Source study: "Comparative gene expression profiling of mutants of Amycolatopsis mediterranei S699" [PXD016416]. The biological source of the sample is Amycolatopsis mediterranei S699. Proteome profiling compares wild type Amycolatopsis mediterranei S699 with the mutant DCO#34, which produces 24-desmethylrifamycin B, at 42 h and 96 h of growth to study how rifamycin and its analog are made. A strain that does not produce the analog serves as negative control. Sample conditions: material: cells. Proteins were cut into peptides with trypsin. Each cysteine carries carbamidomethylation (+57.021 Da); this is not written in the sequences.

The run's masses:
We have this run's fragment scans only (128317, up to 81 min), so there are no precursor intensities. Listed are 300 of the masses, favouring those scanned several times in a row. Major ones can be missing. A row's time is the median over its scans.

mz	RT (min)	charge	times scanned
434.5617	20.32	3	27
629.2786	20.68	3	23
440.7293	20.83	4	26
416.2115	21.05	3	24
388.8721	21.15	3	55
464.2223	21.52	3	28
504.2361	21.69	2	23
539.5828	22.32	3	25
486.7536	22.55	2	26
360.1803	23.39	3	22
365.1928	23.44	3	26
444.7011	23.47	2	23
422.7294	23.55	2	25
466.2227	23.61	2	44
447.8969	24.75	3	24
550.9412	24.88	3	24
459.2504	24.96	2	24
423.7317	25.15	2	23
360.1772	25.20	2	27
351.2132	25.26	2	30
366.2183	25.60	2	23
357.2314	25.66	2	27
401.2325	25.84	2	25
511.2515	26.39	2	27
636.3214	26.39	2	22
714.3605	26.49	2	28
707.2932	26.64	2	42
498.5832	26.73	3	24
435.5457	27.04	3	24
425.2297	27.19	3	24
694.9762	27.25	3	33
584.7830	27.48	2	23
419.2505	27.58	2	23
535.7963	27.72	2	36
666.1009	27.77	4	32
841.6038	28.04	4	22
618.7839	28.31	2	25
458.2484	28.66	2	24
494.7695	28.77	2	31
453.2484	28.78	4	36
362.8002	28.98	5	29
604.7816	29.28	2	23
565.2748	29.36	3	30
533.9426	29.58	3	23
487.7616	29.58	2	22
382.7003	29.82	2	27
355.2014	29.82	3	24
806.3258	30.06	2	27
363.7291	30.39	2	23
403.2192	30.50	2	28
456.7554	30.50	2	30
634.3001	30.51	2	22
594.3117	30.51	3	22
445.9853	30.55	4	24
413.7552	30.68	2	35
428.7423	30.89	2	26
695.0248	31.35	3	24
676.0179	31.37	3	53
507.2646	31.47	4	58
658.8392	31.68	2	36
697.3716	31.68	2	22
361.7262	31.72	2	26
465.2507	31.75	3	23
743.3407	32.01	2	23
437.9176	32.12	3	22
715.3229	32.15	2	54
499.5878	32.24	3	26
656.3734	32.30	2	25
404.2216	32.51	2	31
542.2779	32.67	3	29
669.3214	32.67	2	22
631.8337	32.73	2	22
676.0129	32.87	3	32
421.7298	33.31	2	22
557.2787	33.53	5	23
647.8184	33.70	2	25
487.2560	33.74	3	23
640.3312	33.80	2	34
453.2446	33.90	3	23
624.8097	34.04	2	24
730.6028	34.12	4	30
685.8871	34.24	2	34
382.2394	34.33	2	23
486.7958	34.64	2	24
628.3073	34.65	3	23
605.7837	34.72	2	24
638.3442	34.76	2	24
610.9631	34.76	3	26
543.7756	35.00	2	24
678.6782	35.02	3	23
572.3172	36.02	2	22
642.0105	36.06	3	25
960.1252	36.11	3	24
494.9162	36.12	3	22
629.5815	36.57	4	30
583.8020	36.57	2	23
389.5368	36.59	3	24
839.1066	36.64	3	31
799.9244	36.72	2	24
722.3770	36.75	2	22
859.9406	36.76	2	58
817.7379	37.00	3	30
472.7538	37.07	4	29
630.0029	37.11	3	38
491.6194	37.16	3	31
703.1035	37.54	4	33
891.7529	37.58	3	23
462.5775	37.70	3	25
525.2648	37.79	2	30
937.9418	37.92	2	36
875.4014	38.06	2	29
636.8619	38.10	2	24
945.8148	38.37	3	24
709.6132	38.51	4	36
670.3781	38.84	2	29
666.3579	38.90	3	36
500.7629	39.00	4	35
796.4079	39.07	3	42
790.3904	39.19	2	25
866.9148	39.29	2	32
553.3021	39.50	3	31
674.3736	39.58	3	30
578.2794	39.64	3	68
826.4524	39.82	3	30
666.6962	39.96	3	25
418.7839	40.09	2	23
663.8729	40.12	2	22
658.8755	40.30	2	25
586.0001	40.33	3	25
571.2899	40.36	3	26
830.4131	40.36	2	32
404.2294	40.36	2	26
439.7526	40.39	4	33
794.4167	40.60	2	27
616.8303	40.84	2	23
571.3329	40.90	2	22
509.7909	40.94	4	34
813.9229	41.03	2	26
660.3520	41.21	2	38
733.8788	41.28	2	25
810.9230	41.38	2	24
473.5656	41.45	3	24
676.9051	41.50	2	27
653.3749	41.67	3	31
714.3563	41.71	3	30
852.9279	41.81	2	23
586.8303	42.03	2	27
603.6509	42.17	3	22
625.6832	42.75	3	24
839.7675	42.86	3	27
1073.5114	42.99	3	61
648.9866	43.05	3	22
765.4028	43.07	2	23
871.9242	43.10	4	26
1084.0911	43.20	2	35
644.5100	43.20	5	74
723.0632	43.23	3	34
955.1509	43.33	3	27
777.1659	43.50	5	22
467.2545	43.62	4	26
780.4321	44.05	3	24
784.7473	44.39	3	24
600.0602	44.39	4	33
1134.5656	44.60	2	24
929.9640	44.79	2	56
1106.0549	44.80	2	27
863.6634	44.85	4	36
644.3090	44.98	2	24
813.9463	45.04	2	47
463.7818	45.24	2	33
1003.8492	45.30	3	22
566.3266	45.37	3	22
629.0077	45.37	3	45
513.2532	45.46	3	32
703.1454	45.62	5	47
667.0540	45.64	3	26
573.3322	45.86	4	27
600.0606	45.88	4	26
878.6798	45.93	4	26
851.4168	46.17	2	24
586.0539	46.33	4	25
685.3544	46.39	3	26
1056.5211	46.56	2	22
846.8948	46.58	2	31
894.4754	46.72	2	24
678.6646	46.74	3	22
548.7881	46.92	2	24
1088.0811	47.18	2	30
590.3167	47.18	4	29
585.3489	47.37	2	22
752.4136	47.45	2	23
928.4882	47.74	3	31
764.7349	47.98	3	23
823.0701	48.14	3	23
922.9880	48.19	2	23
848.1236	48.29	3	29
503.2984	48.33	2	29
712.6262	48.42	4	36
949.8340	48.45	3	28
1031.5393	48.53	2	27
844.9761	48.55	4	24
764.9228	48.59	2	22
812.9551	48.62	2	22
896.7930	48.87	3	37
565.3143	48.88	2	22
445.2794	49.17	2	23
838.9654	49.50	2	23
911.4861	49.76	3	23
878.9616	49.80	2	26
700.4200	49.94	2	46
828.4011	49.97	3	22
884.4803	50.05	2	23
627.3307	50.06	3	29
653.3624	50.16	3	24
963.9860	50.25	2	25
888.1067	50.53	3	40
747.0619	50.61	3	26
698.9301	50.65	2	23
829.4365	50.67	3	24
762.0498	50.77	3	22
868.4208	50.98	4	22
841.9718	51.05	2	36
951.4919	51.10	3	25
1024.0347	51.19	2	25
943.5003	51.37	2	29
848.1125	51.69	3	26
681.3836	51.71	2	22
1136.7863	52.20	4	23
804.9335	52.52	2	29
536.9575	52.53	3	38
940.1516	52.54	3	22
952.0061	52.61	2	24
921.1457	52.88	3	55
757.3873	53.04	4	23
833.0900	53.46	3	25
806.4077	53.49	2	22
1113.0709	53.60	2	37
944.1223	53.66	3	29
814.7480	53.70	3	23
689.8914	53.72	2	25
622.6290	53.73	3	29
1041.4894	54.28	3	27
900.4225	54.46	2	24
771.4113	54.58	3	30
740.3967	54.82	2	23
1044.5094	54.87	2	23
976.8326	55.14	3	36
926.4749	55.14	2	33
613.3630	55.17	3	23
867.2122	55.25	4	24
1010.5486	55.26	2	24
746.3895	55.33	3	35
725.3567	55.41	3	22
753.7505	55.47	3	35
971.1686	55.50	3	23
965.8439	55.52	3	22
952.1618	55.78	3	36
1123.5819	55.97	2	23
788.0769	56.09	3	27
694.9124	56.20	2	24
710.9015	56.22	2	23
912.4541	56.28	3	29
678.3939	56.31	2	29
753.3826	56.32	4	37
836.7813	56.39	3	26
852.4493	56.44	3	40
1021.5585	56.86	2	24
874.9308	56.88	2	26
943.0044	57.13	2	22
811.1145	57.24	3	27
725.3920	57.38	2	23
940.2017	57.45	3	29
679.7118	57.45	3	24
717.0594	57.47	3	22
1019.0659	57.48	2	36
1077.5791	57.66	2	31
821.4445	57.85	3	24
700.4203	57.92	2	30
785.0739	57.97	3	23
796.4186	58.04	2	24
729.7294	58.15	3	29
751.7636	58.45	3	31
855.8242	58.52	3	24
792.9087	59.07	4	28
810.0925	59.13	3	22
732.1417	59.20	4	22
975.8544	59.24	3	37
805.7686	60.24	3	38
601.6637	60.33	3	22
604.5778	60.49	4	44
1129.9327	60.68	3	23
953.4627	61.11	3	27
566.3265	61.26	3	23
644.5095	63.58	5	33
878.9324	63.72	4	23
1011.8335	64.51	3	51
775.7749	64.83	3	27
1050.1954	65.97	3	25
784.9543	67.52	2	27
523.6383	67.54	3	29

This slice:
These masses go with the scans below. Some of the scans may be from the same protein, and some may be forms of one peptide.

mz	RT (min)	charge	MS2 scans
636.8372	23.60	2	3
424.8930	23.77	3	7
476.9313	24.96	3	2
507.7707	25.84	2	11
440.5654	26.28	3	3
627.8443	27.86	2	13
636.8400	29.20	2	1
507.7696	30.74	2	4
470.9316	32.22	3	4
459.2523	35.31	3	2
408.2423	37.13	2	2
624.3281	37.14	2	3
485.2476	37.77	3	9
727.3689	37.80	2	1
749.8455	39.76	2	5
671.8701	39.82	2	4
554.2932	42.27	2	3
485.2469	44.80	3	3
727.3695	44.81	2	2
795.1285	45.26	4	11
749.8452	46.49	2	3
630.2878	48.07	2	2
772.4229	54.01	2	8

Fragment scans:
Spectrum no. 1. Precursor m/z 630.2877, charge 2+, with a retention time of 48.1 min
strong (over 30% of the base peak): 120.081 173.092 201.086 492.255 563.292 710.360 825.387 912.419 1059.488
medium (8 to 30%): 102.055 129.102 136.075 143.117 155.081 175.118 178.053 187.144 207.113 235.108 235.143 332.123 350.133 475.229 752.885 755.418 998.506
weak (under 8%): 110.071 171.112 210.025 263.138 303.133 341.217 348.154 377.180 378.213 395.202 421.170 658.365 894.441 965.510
Peptide call: AEFSDFAPGYR
P(correct): 99%
Source protein: Uncharacterized protein (RAM_32320, A0A9R0P230)
Matched peaks: {"102.055": "E immonium", "120.081": "F immonium", "136.075": "Y immonium", "155.081": "internal PG", "173.092": "a2", "175.118": "y1", "201.086": "b2", "207.113": "internal FS-28", "235.108": "internal FS", "332.123": "internal FSD-18", "348.154": "b3", "350.133": "internal FSD", "395.202": "y3", "421.170": "internal SDFA", "475.229": "y4-17", "492.255": "y4", "563.292": "y5", "710.360": "y6", "825.387": "y7", "912.419": "y8", "1059.488": "y9"}

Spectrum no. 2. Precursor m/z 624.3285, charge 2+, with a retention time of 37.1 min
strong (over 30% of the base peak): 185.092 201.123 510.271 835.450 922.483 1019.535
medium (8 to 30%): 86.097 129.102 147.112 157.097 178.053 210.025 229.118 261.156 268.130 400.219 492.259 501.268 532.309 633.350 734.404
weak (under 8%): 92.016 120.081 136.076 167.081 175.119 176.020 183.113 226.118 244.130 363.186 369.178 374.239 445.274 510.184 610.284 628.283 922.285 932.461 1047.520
Peptide call: DLPSTTTSALNK
P(correct): 99%
Source protein: Oxppcycle protein (RAM_14255, A0A9R0U838)
Matched peaks: {"86.097": "L/I immonium", "129.102": "y1-18", "147.112": "y1", "157.097": "internal PS-28", "167.081": "internal PS-18", "185.092": "internal PS", "201.123": "a2", "229.118": "b2", "244.130": "y2-17", "261.156": "y2", "374.239": "y3", "445.274": "y4", "501.268": "y10-18^2", "510.271": "y10^2", "532.309": "y5", "633.350": "y6", "734.404": "y7", "835.450": "y8", "922.483": "y9", "1019.535": "y10"}

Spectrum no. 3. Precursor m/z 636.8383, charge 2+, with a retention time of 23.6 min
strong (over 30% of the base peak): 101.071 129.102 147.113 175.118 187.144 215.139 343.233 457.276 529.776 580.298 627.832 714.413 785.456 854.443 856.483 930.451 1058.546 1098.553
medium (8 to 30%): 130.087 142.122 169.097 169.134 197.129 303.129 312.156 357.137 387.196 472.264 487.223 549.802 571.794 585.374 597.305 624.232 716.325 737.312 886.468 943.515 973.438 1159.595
Peptide call: ITDSAAEKNPVK
P(correct): 90%
Source protein: Oxppcycle protein (RAM_14255, A0A9R0U838)
Matched peaks: {"129.102": "y1-18", "130.087": "y1-17", "147.113": "y1", "187.144": "a2", "197.129": "b2-18", "215.139": "b2", "312.156": "b3-18", "343.233": "y3", "457.276": "y4", "472.264": "y9^2", "529.776": "y10^2", "580.298": "y11^2", "585.374": "y5", "627.832": "prec-18^2", "714.413": "y6", "785.456": "y7", "856.483": "y8", "930.451": "b9", "943.515": "y9", "1058.546": "y10", "1159.595": "y11"}

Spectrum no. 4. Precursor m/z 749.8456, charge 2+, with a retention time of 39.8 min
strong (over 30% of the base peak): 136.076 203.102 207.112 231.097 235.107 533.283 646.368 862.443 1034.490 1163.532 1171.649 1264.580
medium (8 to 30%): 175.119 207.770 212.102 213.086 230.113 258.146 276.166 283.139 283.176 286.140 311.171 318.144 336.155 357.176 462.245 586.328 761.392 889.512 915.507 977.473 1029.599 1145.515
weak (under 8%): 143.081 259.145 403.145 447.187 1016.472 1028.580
Peptide call: AYTEGDTDLAWTR
P(correct): 99%
Source protein: Oxppcycle protein (RAM_14255, A0A9R0U838)
Matched peaks: {"136.076": "Y immonium", "175.119": "y1", "203.102": "internal TE-28", "207.112": "a2", "213.086": "internal TE-18", "231.097": "internal TE", "235.107": "b2", "276.166": "y2", "318.144": "b3-18", "336.155": "b3", "403.145": "internal TEGD", "447.187": "b4-18", "462.245": "y3", "533.283": "y4", "646.368": "y5", "761.392": "y6", "862.443": "y7", "977.473": "y8", "1016.472": "y9-18", "1034.490": "y9", "1145.515": "y10-18", "1163.532": "y10", "1264.580": "y11"}

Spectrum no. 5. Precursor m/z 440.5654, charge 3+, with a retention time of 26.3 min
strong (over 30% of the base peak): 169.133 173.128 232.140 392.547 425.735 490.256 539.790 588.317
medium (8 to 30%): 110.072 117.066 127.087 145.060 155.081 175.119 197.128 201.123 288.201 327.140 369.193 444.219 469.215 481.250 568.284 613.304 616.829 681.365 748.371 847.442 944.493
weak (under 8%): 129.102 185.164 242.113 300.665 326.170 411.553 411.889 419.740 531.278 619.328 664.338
Peptide call: SGPVELHRPDGR
P(correct): 99%
Source protein: Oxppcycle protein (RAM_14255, A0A9R0U838)
Matched peaks: {"110.072": "H immonium", "117.066": "a2", "127.087": "internal GP-28", "145.060": "b2", "155.081": "internal GP", "169.133": "internal PV-28", "175.119": "y1", "197.128": "internal PV", "232.140": "y2", "242.113": "b3", "300.665": "y5^2", "326.170": "internal PVE", "369.193": "y6^2", "392.547": "y10^3", "411.553": "y11^3", "411.889": "y11^3 13C", "425.735": "y7^2", "444.219": "y4", "481.250": "y8-18^2", "490.256": "y8^2", "531.278": "y9-17^2", "539.790": "y9^2", "588.317": "y10^2", "616.829": "y11^2"}

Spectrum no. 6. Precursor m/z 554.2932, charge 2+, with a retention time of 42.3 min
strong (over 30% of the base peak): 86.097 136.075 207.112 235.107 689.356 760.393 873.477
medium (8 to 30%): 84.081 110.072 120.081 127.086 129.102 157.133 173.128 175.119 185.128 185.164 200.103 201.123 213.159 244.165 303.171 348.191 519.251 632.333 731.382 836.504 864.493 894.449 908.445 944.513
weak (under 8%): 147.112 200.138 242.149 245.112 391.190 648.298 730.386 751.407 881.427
Peptide call: YALAGIQTDR
P(correct): 99%
Source protein: Uncharacterized protein (RAM_32320, A0A9R0P230)
Matched peaks: {"86.097": "L/I immonium", "136.075": "Y immonium", "157.133": "internal AL-28", "175.119": "y1", "185.128": "internal AL", "207.112": "a2", "235.107": "b2", "242.149": "internal IQ", "348.191": "b3", "391.190": "y3", "519.251": "y4", "632.333": "y5", "689.356": "y6", "760.393": "y7", "873.477": "y8", "944.513": "y9"}

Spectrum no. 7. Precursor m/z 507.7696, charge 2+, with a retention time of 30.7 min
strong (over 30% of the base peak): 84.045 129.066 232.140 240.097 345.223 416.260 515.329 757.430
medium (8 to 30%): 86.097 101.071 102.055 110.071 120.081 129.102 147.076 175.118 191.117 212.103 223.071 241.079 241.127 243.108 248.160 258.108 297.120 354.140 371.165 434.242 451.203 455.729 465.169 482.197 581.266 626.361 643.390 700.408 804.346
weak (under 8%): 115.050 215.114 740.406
Peptide call: EQGGQVALGR
P(correct): 99%
Source protein: Oxppcycle protein (RAM_14255, A0A9R0U838)
Matched peaks: {"84.045": "E-18 immonium", "86.097": "L/I immonium", "101.071": "Q immonium", "102.055": "a1", "115.050": "internal GG", "175.118": "y1", "215.114": "y2-17", "232.140": "y2", "240.097": "b2-18", "241.079": "b2-17", "243.108": "internal QGG", "258.108": "b2", "297.120": "b3-18", "345.223": "y3", "354.140": "b4-18", "371.165": "internal QGGQ", "416.260": "y4", "482.197": "b5-18", "515.329": "y5", "581.266": "b6-18", "626.361": "y6-17", "643.390": "y6", "700.408": "y7", "740.406": "y8-17", "757.430": "y8"}

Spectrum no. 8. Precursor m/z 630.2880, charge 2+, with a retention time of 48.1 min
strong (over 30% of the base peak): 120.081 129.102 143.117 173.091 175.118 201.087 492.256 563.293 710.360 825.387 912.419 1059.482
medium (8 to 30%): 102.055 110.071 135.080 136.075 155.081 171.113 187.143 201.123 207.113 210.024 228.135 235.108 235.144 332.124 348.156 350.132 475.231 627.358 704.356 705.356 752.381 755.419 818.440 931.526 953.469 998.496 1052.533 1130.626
Same precursor as scan 1 and at about the same time. Shared peaks include scan 1's b3, y1, y4, y5, y6, y7, y8 and y9.
Peptide call: AEFSDFAPGYR
P(correct): 99%
Source protein: Uncharacterized protein (RAM_32320, A0A9R0P230)
Matched peaks: {"102.055": "E immonium", "120.081": "F immonium", "136.075": "Y immonium", "155.081": "internal PG", "173.091": "a2", "175.118": "y1", "201.087": "b2", "207.113": "internal FS-28", "235.108": "internal FS", "332.124": "internal FSD-18", "348.156": "b3", "350.132": "internal FSD", "475.231": "y4-17", "492.256": "y4", "563.293": "y5", "710.360": "y6", "825.387": "y7", "912.419": "y8", "1059.482": "y9"}

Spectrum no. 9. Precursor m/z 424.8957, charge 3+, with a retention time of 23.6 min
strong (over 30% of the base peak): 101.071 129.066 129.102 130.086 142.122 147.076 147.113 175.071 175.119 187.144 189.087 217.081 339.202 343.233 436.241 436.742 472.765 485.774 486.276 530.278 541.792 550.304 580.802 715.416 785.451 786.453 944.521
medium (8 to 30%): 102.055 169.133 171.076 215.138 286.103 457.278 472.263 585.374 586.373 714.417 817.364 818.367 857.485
Same neutral mass as scan 3, at another charge and at about the same time. Shared peaks include scan 3's b2, y1, y3, y4, y5, y6, y7 and y9^2.
Peptide call: ITDSAAEKNPVK
P(correct): 90%
Source protein: Oxppcycle protein (RAM_14255, A0A9R0U838)
Matched peaks: {"102.055": "E immonium", "129.102": "y1-18", "130.086": "y1-17", "147.113": "y1", "187.144": "a2", "215.138": "b2", "343.233": "y3", "457.278": "y4", "472.263": "y9^2", "585.374": "y5", "714.417": "y6", "785.451": "y7"}

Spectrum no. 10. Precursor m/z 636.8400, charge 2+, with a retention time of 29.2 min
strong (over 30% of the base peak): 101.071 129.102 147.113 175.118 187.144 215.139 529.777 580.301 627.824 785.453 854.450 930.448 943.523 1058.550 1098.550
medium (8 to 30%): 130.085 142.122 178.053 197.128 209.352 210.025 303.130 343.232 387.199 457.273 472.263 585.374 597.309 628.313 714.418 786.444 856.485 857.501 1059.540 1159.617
Same neutral mass as scan 9, in a different charge state, but 6 min later. Shared peaks include scan 9's b2, y1, y3, y4, y5, y6, y7 and y9^2.
Peptide call: ITDSAAEKNPVK
P(correct): 90%
Source protein: Oxppcycle protein (RAM_14255, A0A9R0U838)
Matched peaks: {"129.102": "y1-18", "130.085": "y1-17", "147.113": "y1", "187.144": "a2", "197.128": "b2-18", "215.139": "b2", "343.232": "y3", "457.273": "y4", "472.263": "y9^2", "529.777": "y10^2", "580.301": "y11^2", "585.374": "y5", "714.418": "y6", "785.453": "y7", "856.485": "y8", "930.448": "b9", "943.523": "y9", "1058.550": "y10"}

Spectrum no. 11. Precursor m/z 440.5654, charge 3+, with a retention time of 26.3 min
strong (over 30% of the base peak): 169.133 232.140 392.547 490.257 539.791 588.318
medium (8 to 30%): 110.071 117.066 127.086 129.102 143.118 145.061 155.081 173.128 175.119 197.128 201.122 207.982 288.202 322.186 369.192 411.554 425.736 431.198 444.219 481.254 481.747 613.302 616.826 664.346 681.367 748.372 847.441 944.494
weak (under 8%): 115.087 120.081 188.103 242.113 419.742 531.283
Same precursor as scan 5 and at about the same time. Shared peaks include scan 5's y6^2, y7^2, y8^2, y9^2, y10^2, y10^3, y11^2 and y11^3.
Peptide call: SGPVELHRPDGR
P(correct): 99%
Source protein: Oxppcycle protein (RAM_14255, A0A9R0U838)
Matched peaks: {"110.071": "H immonium", "117.066": "a2", "127.086": "internal GP-28", "145.061": "b2", "155.081": "internal GP", "169.133": "internal PV-28", "175.119": "y1", "197.128": "internal PV", "232.140": "y2", "242.113": "b3", "369.192": "y6^2", "392.547": "y10^3", "411.554": "y11^3", "425.736": "y7^2", "444.219": "y4", "481.254": "y8-18^2", "481.747": "y8-17^2", "490.257": "y8^2", "531.283": "y9-17^2", "539.791": "y9^2", "588.318": "y10^2", "616.826": "y11^2"}

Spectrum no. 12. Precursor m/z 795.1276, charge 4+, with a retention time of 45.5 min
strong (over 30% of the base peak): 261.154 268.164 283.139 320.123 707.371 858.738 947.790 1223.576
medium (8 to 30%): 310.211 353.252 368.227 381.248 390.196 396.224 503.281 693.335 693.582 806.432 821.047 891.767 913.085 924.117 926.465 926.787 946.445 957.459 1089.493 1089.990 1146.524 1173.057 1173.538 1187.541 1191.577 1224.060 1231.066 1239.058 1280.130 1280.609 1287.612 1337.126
Peptide call: unassigned

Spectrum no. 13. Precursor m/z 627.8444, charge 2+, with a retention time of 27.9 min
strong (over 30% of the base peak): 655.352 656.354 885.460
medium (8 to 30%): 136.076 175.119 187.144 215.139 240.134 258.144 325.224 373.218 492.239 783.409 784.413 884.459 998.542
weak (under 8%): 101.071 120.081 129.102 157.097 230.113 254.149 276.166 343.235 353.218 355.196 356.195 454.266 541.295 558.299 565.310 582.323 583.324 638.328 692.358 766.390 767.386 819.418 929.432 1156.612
Peptide call: VGTLTQPGQPTR
P(correct): 99%
Source protein: Oxppcycle protein (RAM_14255, A0A9R0U838)
Matched peaks: {"101.071": "Q immonium", "129.102": "a2", "157.097": "b2", "175.119": "y1", "187.144": "internal TL-28", "215.139": "internal TL", "230.113": "internal TQ", "240.134": "b3-18", "258.144": "b3", "276.166": "y2", "353.218": "b4-18", "356.195": "y3-17", "373.218": "y3", "454.266": "b5-18", "558.299": "y5", "582.323": "b6-18", "638.328": "y6-17", "655.352": "y6", "766.390": "y7-17", "783.409": "y7", "884.459": "y8"}

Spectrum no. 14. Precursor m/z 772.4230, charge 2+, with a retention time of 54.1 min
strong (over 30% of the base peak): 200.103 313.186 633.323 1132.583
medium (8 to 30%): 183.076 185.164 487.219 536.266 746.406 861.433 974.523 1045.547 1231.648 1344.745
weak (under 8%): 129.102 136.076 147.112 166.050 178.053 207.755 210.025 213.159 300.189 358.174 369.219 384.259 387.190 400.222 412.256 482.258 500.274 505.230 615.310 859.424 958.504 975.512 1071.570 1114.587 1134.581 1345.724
Peptide call: AQLVSALDLPPYEK
P(correct): 99%
Source protein: Oxppcycle protein (RAM_14255, A0A9R0U838)
Matched peaks: {"129.102": "y1-18", "136.076": "Y immonium", "147.112": "y1", "183.076": "b2-17", "185.164": "internal LV-28", "200.103": "b2", "213.159": "internal LV", "300.189": "internal LVS", "313.186": "b3", "358.174": "internal PPY", "384.259": "a4", "387.190": "internal SALD", "412.256": "b4", "482.258": "b5-17", "487.219": "internal PPYE", "536.266": "y4", "615.310": "y5-18", "633.323": "y5", "746.406": "y6", "861.433": "y7", "974.523": "y8", "1045.547": "y9", "1114.587": "y10-18", "1132.583": "y10", "1231.648": "y11", "1344.745": "y12"}

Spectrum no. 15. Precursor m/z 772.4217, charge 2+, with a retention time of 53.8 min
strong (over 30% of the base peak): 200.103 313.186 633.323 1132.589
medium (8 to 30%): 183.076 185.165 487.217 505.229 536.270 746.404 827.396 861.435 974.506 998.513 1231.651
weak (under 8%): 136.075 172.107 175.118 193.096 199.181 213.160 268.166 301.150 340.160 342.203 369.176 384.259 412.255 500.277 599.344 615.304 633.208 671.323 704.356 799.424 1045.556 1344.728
The same precursor as scan 14 and at about the same time. Shared peaks include that scan's y5, y6, y7, y8, y9, y10, y11 and y12.
Peptide call: AQLVSALDLPPYEK
P(correct): 99%
Source protein: Oxppcycle protein (RAM_14255, A0A9R0U838)
Matched peaks: {"136.075": "Y immonium", "172.107": "a2", "183.076": "b2-17", "185.165": "internal LV-28", "200.103": "b2", "213.160": "internal LV", "313.186": "b3", "342.203": "internal LDL", "384.259": "a4", "412.255": "b4", "487.217": "internal PPYE", "536.270": "y4", "633.323": "y5", "746.404": "y6", "861.435": "y7", "974.506": "y8", "1045.556": "y9", "1132.589": "y10", "1231.651": "y11", "1344.728": "y12"}

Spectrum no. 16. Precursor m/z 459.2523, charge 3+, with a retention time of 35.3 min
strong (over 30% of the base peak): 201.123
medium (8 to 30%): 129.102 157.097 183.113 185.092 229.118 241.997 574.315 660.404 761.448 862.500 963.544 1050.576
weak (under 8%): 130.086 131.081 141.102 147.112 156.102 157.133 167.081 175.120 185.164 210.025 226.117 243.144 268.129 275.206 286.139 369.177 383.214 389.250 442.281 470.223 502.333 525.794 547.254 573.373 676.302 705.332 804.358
Against scan 2, this peptide measures about 128.09 Da heavier. Shared peaks include scan 2's b2 and y1. Moved by the same mass: that scan's y2 to 389.250 (y3 here), y3 to 502.333 (y4 here), y4 to 573.373 (y5 here), y5 to 660.404 (y6 here), y6 to 761.448 (y7 here).
Peptide call: DLPSTTTSALNKK
P(correct): 99%
Source protein: Oxppcycle protein (RAM_14255, A0A9R0U838)
Matched peaks: {"129.102": "y1-18", "130.086": "y1-17", "147.112": "y1", "157.097": "internal PS-28", "167.081": "internal PS-18", "185.092": "internal PS", "201.123": "a2", "229.118": "b2", "243.144": "internal NK", "268.129": "internal PST-18", "275.206": "y2", "286.139": "internal PST", "383.214": "y11^3", "389.250": "y3", "502.333": "y4", "525.794": "y10^2", "573.373": "y5", "574.315": "y11^2", "660.404": "y6", "761.448": "y7", "862.500": "y8", "963.544": "y9", "1050.576": "y10"}

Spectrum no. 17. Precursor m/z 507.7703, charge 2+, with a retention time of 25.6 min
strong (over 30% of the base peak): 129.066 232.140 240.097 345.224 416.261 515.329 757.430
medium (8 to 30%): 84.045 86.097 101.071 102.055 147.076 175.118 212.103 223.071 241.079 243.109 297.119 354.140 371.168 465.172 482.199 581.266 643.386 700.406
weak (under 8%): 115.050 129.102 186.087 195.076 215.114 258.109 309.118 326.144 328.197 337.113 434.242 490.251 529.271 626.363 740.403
The same precursor as scan 7, but 5 min earlier. The peaks in common include scan 7's y1, y2, y3, y4, y5, y6, y7 and y8.
Peptide call: EQGGQVALGR
P(correct): 99%
Source protein: Oxppcycle protein (RAM_14255, A0A9R0U838)
Matched peaks: {"84.045": "E-18 immonium", "86.097": "L/I immonium", "101.071": "Q immonium", "102.055": "a1", "115.050": "internal GG", "175.118": "y1", "186.087": "internal QG", "215.114": "y2-17", "232.140": "y2", "240.097": "b2-18", "241.079": "b2-17", "243.109": "internal QGG", "258.109": "b2", "297.119": "b3-18", "328.197": "y3-17", "345.224": "y3", "354.140": "b4-18", "371.168": "internal QGGQ", "416.261": "y4", "482.199": "b5-18", "515.329": "y5", "581.266": "b6-18", "626.363": "y6-17", "643.386": "y6", "700.406": "y7", "740.403": "y8-17", "757.430": "y8"}

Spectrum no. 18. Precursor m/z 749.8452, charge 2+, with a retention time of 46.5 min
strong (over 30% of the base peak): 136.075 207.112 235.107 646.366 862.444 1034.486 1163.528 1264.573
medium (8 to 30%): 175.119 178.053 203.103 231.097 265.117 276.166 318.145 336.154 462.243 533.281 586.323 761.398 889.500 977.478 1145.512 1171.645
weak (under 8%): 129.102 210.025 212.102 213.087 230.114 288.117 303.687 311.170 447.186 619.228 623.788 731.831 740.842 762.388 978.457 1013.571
Same precursor as scan 4, but 7 min later. Shared peaks include scan 4's y4, y5, y6, y7, y8, y9, y10 and y11.
Peptide call: AYTEGDTDLAWTR
P(correct): 99%
Source protein: Oxppcycle protein (RAM_14255, A0A9R0U838)
Matched peaks: {"136.075": "Y immonium", "175.119": "y1", "203.103": "internal TE-28", "207.112": "a2", "213.087": "internal TE-18", "231.097": "internal TE", "235.107": "b2", "265.117": "internal YT", "276.166": "y2", "288.117": "internal TEG", "318.145": "b3-18", "336.154": "b3", "447.186": "b4-18", "462.243": "y3", "533.281": "y4", "619.228": "b6-18", "623.788": "y11-18^2", "646.366": "y5", "740.842": "prec-18^2", "761.398": "y6", "862.444": "y7", "977.478": "y8", "1034.486": "y9", "1145.512": "y10-18", "1163.528": "y10", "1264.573": "y11"}

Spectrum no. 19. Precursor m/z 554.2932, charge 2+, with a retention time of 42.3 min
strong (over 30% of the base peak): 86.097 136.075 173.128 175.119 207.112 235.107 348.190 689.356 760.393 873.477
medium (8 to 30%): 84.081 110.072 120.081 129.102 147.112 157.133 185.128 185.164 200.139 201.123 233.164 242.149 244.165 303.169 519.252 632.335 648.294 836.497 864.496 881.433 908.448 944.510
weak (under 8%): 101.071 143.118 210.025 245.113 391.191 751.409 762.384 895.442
The same precursor as scan 6 and at about the same time. Recurring here: scan 6's y1, y3, y4, y5, y6, y7, y8 and y9.
Peptide call: YALAGIQTDR
P(correct): 99%
Source protein: Uncharacterized protein (RAM_32320, A0A9R0P230)
Matched peaks: {"86.097": "L/I immonium", "101.071": "Q immonium", "136.075": "Y immonium", "157.133": "internal AL-28", "175.119": "y1", "185.128": "internal AL", "207.112": "a2", "235.107": "b2", "242.149": "internal IQ", "348.190": "b3", "391.191": "y3", "519.252": "y4", "632.335": "y5", "689.356": "y6", "760.393": "y7", "873.477": "y8", "944.510": "y9"}

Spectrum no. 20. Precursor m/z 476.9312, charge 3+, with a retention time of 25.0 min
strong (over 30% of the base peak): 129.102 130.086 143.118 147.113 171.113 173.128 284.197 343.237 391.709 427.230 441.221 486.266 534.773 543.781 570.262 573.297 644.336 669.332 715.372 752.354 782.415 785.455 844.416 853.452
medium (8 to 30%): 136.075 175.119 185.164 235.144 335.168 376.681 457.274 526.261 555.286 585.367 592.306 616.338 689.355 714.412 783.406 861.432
Relative to scan 10, this peptide measures about 156.11 Da heavier. Shared peaks include that scan's y1, y3, y4, y5, y6 and y7.
Peptide call: RITDSAAEKNPVK
P(correct): 99%
Source protein: Oxppcycle protein (RAM_14255, A0A9R0U838)
Matched peaks: {"129.102": "y1-18", "130.086": "y1-17", "147.113": "y1", "343.237": "y3", "457.274": "y4", "486.266": "b4", "534.773": "b10-18^2", "543.781": "b10^2", "555.286": "b5-18", "573.297": "b5", "585.367": "y5", "592.306": "b11^2", "616.338": "a6", "644.336": "b6", "714.412": "y6", "715.372": "b7", "785.455": "y7", "844.416": "b8"}

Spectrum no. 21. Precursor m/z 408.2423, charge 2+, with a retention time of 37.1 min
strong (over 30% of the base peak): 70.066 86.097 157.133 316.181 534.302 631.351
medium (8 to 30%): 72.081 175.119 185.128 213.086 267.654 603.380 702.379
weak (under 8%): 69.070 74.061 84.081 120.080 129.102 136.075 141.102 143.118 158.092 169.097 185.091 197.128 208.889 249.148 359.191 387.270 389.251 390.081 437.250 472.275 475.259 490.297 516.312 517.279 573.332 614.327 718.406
Peptide call: IAPPVYR
P(correct): 70%
Source protein: Uncharacterized protein (RAM_32320, A0A9R0P230), if the peptide is right
Matched peaks: {"70.066": "P immonium", "72.081": "V immonium", "86.097": "L/I immonium", "136.075": "Y immonium", "141.102": "internal AP-28", "157.133": "a2", "158.092": "y1-17", "169.097": "internal AP", "175.119": "y1", "185.128": "b2", "197.128": "internal PV", "267.654": "y4^2", "316.181": "y5^2", "437.250": "y3", "517.279": "y4-17", "534.302": "y4", "614.327": "y5-17", "631.351": "y5"}

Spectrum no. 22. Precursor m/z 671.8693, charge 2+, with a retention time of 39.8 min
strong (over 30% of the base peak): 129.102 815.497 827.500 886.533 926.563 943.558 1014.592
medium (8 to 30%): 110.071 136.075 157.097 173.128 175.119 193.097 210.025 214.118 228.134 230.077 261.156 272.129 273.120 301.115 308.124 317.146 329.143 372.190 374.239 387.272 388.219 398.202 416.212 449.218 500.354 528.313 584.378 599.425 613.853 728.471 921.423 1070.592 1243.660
Peptide call: VGGDAGASEVIVLR
P(correct): 99%
Source protein: Oxppcycle protein (RAM_14255, A0A9R0U838)
Matched peaks: {"129.102": "a2", "157.097": "b2", "175.119": "y1", "214.118": "b3", "230.077": "internal GGD", "301.115": "internal GGDA", "329.143": "b4", "387.272": "y3", "500.354": "y4", "599.425": "y5", "728.471": "y6", "815.497": "y7", "886.533": "y8", "943.558": "y9", "1014.592": "y10", "1243.660": "y13"}

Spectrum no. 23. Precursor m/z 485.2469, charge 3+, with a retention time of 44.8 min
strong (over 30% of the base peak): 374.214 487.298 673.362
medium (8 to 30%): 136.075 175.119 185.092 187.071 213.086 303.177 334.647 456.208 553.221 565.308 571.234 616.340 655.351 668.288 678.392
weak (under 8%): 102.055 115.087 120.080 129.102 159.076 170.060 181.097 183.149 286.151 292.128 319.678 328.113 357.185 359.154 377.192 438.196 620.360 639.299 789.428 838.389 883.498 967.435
Peptide call: DPDKDPLGELAQR
P(correct): 99%
Source protein: Oxppcycle protein (RAM_14255, A0A9R0U838)
Matched peaks: {"102.055": "E immonium", "159.076": "internal GE-28", "175.119": "y1", "185.092": "a2", "187.071": "internal GE", "213.086": "b2", "286.151": "y2-17", "303.177": "y2", "328.113": "b3", "334.647": "b6^2", "357.185": "y3-17", "359.154": "internal DKD", "374.214": "y3", "438.196": "b4-18", "456.208": "b4", "487.298": "y4", "553.221": "b5-18", "571.234": "b5", "616.340": "y5", "655.351": "y6-18", "668.288": "b6", "673.362": "y6", "838.389": "b8", "883.498": "y8", "967.435": "b9"}

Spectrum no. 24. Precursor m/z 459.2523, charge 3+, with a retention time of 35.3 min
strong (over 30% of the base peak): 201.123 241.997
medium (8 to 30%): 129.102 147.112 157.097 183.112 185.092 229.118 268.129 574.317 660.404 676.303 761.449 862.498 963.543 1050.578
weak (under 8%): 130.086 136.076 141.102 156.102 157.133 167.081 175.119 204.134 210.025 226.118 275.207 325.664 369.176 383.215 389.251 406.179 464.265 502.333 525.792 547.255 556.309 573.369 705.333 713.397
Same precursor as scan 16 and at about the same time. Shared peaks include that scan's y6, y7, y8, y9, y10, y10^2, y11^2 and y11^3.
Peptide call: DLPSTTTSALNKK
P(correct): 99%
Source protein: Oxppcycle protein (RAM_14255, A0A9R0U838)
Matched peaks: {"129.102": "y1-18", "130.086": "y1-17", "147.112": "y1", "157.097": "internal PS-28", "167.081": "internal PS-18", "185.092": "internal PS", "201.123": "a2", "229.118": "b2", "275.207": "y2", "383.215": "y11^3", "389.251": "y3", "502.333": "y4", "525.792": "y10^2", "573.369": "y5", "574.317": "y11^2", "660.404": "y6", "761.449": "y7", "862.498": "y8", "963.543": "y9", "1050.578": "y10"}

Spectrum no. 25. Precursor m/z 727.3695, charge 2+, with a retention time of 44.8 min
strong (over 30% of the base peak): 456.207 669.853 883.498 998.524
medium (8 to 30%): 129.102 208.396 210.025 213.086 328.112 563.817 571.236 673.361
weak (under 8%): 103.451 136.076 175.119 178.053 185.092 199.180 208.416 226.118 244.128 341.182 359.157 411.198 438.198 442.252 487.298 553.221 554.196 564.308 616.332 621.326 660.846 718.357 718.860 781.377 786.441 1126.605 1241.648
The same neutral mass as scan 23, at another charge and at about the same time. Recurring here: that scan's b3, b4, b5, y1, y4, y5, y6 and y8.
Peptide call: DPDKDPLGELAQR
P(correct): 99%
Source protein: Oxppcycle protein (RAM_14255, A0A9R0U838)
Matched peaks: {"175.119": "y1", "185.092": "a2", "213.086": "b2", "244.128": "internal DK", "328.112": "b3", "341.182": "internal PDK", "359.157": "internal DKD", "438.198": "b4-18", "442.252": "y8^2", "456.207": "b4", "487.298": "y4", "553.221": "b5-18", "563.817": "y10^2", "571.236": "b5", "616.332": "y5", "621.326": "y11^2", "660.846": "y12-18^2", "669.853": "y12^2", "673.361": "y6", "718.357": "prec-18^2", "718.860": "prec-17^2", "781.377": "b7", "786.441": "y7", "883.498": "y8", "998.524": "y9", "1126.605": "y10", "1241.648": "y11"}

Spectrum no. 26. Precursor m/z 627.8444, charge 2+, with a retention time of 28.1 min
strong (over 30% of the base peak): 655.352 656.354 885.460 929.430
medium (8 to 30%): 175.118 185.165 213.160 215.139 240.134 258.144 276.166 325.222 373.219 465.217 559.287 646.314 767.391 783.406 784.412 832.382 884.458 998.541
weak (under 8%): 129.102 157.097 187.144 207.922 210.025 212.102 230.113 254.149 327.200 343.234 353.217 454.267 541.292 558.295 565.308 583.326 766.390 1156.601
Same precursor as scan 13 and at about the same time. Shared peaks include scan 13's b3, y1, y2, y3, y5, y6, y7 and y8.
Peptide call: VGTLTQPGQPTR
P(correct): 99%
Source protein: Oxppcycle protein (RAM_14255, A0A9R0U838)
Matched peaks: {"129.102": "a2", "157.097": "b2", "175.118": "y1", "240.134": "b3-18", "258.144": "b3", "276.166": "y2", "353.217": "b4-18", "373.219": "y3", "454.267": "b5-18", "558.295": "y5", "655.352": "y6", "766.390": "y7-17", "783.406": "y7", "884.458": "y8"}
Another precursor seems to contribute: LVNPGESPADTR/2 at m/z 628.32, with b2 213.160, b3 327.200, y6 646.314, y8 832.382, y9 929.430

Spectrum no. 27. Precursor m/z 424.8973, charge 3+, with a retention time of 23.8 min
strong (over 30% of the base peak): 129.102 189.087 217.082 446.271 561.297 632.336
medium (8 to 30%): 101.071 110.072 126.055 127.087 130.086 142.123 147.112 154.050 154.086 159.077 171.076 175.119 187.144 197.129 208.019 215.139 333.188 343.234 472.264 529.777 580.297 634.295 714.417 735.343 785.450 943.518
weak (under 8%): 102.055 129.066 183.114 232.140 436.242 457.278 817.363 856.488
The same neutral mass as scan 10, in a different charge state, but 5 min earlier. Recurring here: that scan's y4, y6, y7, y8, y9, y9^2, y10^2 and y11^2.
Peptide call: ITDSAAEKNPVK
P(correct): 99%
Source protein: Oxppcycle protein (RAM_14255, A0A9R0U838)
Matched peaks: {"102.055": "E immonium", "129.102": "y1-18", "130.086": "y1-17", "147.112": "y1", "187.144": "a2", "197.129": "b2-18", "215.139": "b2", "343.234": "y3", "457.278": "y4", "472.264": "y9^2", "529.777": "y10^2", "580.297": "y11^2", "714.417": "y6", "785.450": "y7", "856.488": "y8", "943.518": "y9"}

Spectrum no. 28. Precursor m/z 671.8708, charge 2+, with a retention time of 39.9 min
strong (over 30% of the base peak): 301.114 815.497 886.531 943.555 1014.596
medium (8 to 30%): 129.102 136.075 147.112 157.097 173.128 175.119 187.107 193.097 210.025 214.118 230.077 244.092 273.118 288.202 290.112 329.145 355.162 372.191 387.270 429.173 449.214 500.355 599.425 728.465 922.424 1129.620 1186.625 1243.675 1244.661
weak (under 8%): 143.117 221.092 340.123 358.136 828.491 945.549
Same precursor as scan 22 and at about the same time. Shared peaks include scan 22's y4, y5, y6, y7, y8, y9, y10 and y13.
Peptide call: VGGDAGASEVIVLR
P(correct): 99%
Source protein: Oxppcycle protein (RAM_14255, A0A9R0U838)
Matched peaks: {"129.102": "a2", "157.097": "b2", "175.119": "y1", "214.118": "b3", "230.077": "internal GGD", "244.092": "internal GDA", "288.202": "y2", "301.114": "internal GGDA", "329.145": "b4", "387.270": "y3", "500.355": "y4", "599.425": "y5", "728.465": "y6", "815.497": "y7", "886.531": "y8", "943.555": "y9", "1014.596": "y10", "1129.620": "y11", "1186.625": "y12", "1243.675": "y13"}

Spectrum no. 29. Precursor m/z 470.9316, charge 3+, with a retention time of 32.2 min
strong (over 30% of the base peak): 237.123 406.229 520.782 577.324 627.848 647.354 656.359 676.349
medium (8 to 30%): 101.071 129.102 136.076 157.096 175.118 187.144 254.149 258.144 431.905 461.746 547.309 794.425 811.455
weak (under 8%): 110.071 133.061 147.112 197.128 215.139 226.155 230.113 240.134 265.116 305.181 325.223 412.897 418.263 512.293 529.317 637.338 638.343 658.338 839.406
Against scan 13, this peptide measures about 156.10 Da heavier. Shared peaks include that scan's b2, b3 and y1. Shifted by that mass: scan 13's y3 to 529.317 (y4 here), y6 to 811.455 (y7 here).
Peptide call: VGTLTQPGQPTRR
P(correct): 99%
Source protein: Oxppcycle protein (RAM_14255, A0A9R0U838)
Matched peaks: {"101.071": "Q immonium", "129.102": "a2", "157.096": "b2", "175.118": "y1", "187.144": "internal TL-28", "197.128": "internal TL-18", "215.139": "internal TL", "230.113": "internal TQ", "240.134": "b3-18", "258.144": "b3", "406.229": "y7^2", "461.746": "y8-17^2", "512.293": "y4-17", "520.782": "y9^2", "529.317": "y4", "577.324": "y10^2", "627.848": "y11^2", "637.338": "internal PGQPTR", "647.354": "y12-18^2", "656.359": "y12^2", "794.425": "y7-17", "811.455": "y7"}
Another precursor seems to contribute: TYEELSAK/2 at m/z 470.73, with y1 147.112, b2 265.116, y3 305.181, y4 418.263, y5 547.309, y6 676.349

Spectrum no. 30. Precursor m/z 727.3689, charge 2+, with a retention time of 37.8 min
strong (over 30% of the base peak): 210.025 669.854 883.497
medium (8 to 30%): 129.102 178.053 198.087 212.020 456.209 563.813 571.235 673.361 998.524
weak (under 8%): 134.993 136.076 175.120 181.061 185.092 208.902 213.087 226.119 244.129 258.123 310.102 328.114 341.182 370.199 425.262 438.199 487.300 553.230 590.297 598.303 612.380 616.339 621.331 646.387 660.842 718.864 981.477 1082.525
Same precursor as scan 25, but 7 min earlier. Shared peaks include scan 25's y4, y5, y6, y8, y9, y10^2, y11^2 and y12^2.
Peptide call: DPDKDPLGELAQR
P(correct): 99%
Source protein: Oxppcycle protein (RAM_14255, A0A9R0U838)
Matched peaks: {"175.120": "y1", "185.092": "a2", "213.087": "b2", "244.129": "internal DK", "310.102": "b3-18", "328.114": "b3", "341.182": "internal PDK", "438.199": "b4-18", "456.209": "b4", "487.300": "y4", "553.230": "b5-18", "563.813": "y10^2", "571.235": "b5", "616.339": "y5", "621.331": "y11^2", "660.842": "y12-18^2", "669.854": "y12^2", "673.361": "y6", "883.497": "y8", "998.524": "y9"}

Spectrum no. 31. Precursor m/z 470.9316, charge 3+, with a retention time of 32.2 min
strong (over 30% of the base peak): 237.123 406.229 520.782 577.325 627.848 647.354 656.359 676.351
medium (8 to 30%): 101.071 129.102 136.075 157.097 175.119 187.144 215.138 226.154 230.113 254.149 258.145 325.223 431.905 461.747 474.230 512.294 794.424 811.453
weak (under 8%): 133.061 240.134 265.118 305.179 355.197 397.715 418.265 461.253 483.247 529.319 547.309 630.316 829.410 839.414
The same precursor as scan 29 and at about the same time. The peaks in common include scan 29's y1, y4, y7, y7^2, y9^2, y10^2, y11^2 and y12^2.
Peptide call: VGTLTQPGQPTRR
P(correct): 99%
Source protein: Oxppcycle protein (RAM_14255, A0A9R0U838)
Matched peaks: {"101.071": "Q immonium", "129.102": "a2", "157.097": "b2", "175.119": "y1", "187.144": "internal TL-28", "215.138": "internal TL", "230.113": "internal TQ", "240.134": "b3-18", "258.145": "b3", "397.715": "y7-17^2", "406.229": "y7^2", "461.253": "y8-18^2", "461.747": "y8-17^2", "512.294": "y4-17", "520.782": "y9^2", "529.319": "y4", "577.325": "y10^2", "627.848": "y11^2", "647.354": "y12-18^2", "656.359": "y12^2", "794.424": "y7-17", "811.453": "y7"}
Another precursor seems to contribute: TYEELSAK/2 at m/z 470.73, with b2 265.118, y3 305.179, y4 418.265, y5 547.309, y6 676.351, y7 839.414

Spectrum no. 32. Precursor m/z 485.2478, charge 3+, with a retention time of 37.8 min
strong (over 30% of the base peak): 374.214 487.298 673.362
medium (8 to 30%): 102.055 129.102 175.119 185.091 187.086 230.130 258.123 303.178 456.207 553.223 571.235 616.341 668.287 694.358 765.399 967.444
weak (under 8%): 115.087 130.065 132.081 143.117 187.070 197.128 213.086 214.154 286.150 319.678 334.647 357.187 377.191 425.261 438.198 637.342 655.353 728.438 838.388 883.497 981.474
Same neutral mass as scan 30, in a different charge state and at about the same time. Recurring here: that scan's b2, b4, b5, y1, y4, y5, y6 and y8.
Peptide call: DPDKDPLGELAQR
P(correct): 99%
Source protein: Oxppcycle protein (RAM_14255, A0A9R0U838)
Matched peaks: {"102.055": "E immonium", "175.119": "y1", "185.091": "a2", "187.070": "internal GE", "213.086": "b2", "286.150": "y2-17", "303.178": "y2", "334.647": "b6^2", "357.187": "y3-17", "374.214": "y3", "438.198": "b4-18", "456.207": "b4", "487.298": "y4", "553.223": "b5-18", "571.235": "b5", "616.341": "y5", "655.353": "y6-18", "668.287": "b6", "673.362": "y6", "838.388": "b8", "883.497": "y8"}
Another precursor seems to contribute: AWLTSEAGPDHLR/3 at m/z 484.91, with b2 258.123, y3 425.261, y5 637.342, y6 694.358, y7 765.399, y9 981.474

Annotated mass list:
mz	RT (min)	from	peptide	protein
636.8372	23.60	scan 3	ITDSAAEKNPVK	Oxppcycle protein (A0A9R0U838)
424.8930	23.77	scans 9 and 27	ITDSAAEKNPVK	Oxppcycle protein (A0A9R0U838)
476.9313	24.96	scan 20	RITDSAAEKNPVK	Oxppcycle protein (A0A9R0U838)
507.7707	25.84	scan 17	EQGGQVALGR	Oxppcycle protein (A0A9R0U838)
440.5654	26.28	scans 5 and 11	SGPVELHRPDGR	Oxppcycle protein (A0A9R0U838)
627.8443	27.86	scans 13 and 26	VGTLTQPGQPTR	Oxppcycle protein (A0A9R0U838)
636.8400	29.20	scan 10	ITDSAAEKNPVK	Oxppcycle protein (A0A9R0U838)
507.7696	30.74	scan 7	EQGGQVALGR	Oxppcycle protein (A0A9R0U838)
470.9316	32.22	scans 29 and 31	VGTLTQPGQPTRR	Oxppcycle protein (A0A9R0U838)
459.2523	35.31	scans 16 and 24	DLPSTTTSALNKK	Oxppcycle protein (A0A9R0U838)
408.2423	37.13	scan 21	IAPPVYR (uncertain)	Uncharacterized protein (A0A9R0P230), if the peptide is right
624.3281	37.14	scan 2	DLPSTTTSALNK	Oxppcycle protein (A0A9R0U838)
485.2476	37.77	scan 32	DPDKDPLGELAQR	Oxppcycle protein (A0A9R0U838)
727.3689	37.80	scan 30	DPDKDPLGELAQR	Oxppcycle protein (A0A9R0U838)
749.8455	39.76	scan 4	AYTEGDTDLAWTR	Oxppcycle protein (A0A9R0U838)
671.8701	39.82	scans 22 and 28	VGGDAGASEVIVLR	Oxppcycle protein (A0A9R0U838)
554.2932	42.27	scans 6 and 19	YALAGIQTDR	Uncharacterized protein (A0A9R0P230)
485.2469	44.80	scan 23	DPDKDPLGELAQR	Oxppcycle protein (A0A9R0U838)
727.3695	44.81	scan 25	DPDKDPLGELAQR	Oxppcycle protein (A0A9R0U838)
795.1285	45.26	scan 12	unlabelled	-
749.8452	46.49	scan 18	AYTEGDTDLAWTR	Oxppcycle protein (A0A9R0U838)
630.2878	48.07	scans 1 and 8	AEFSDFAPGYR	Uncharacterized protein (A0A9R0P230)
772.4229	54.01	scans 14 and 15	AQLVSALDLPPYEK	Oxppcycle protein (A0A9R0U838)

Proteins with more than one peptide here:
- Scans 1, 6, 8 and 19: 2 peptides of Uncharacterized protein (RAM_32320, A0A9R0P230). These scans cover residues 82-91 and 124-134 of its 144 residues. Scan 21 may belong here too.
- Scans 2, 3, 4, 5, 7, 9, 10, 11, 13, 14, 15, 16, 17, 18, 20, 22, 23, 24, 25, 26, 27, 28, 29, 30, 31 and 32: 12 peptides of Oxppcycle protein (RAM_14255, A0A9R0U838). These scans cover residues 8-20, 26-35, 87-100, 134-159, 167-179, 185-198 and 248-272 of its 360 residues.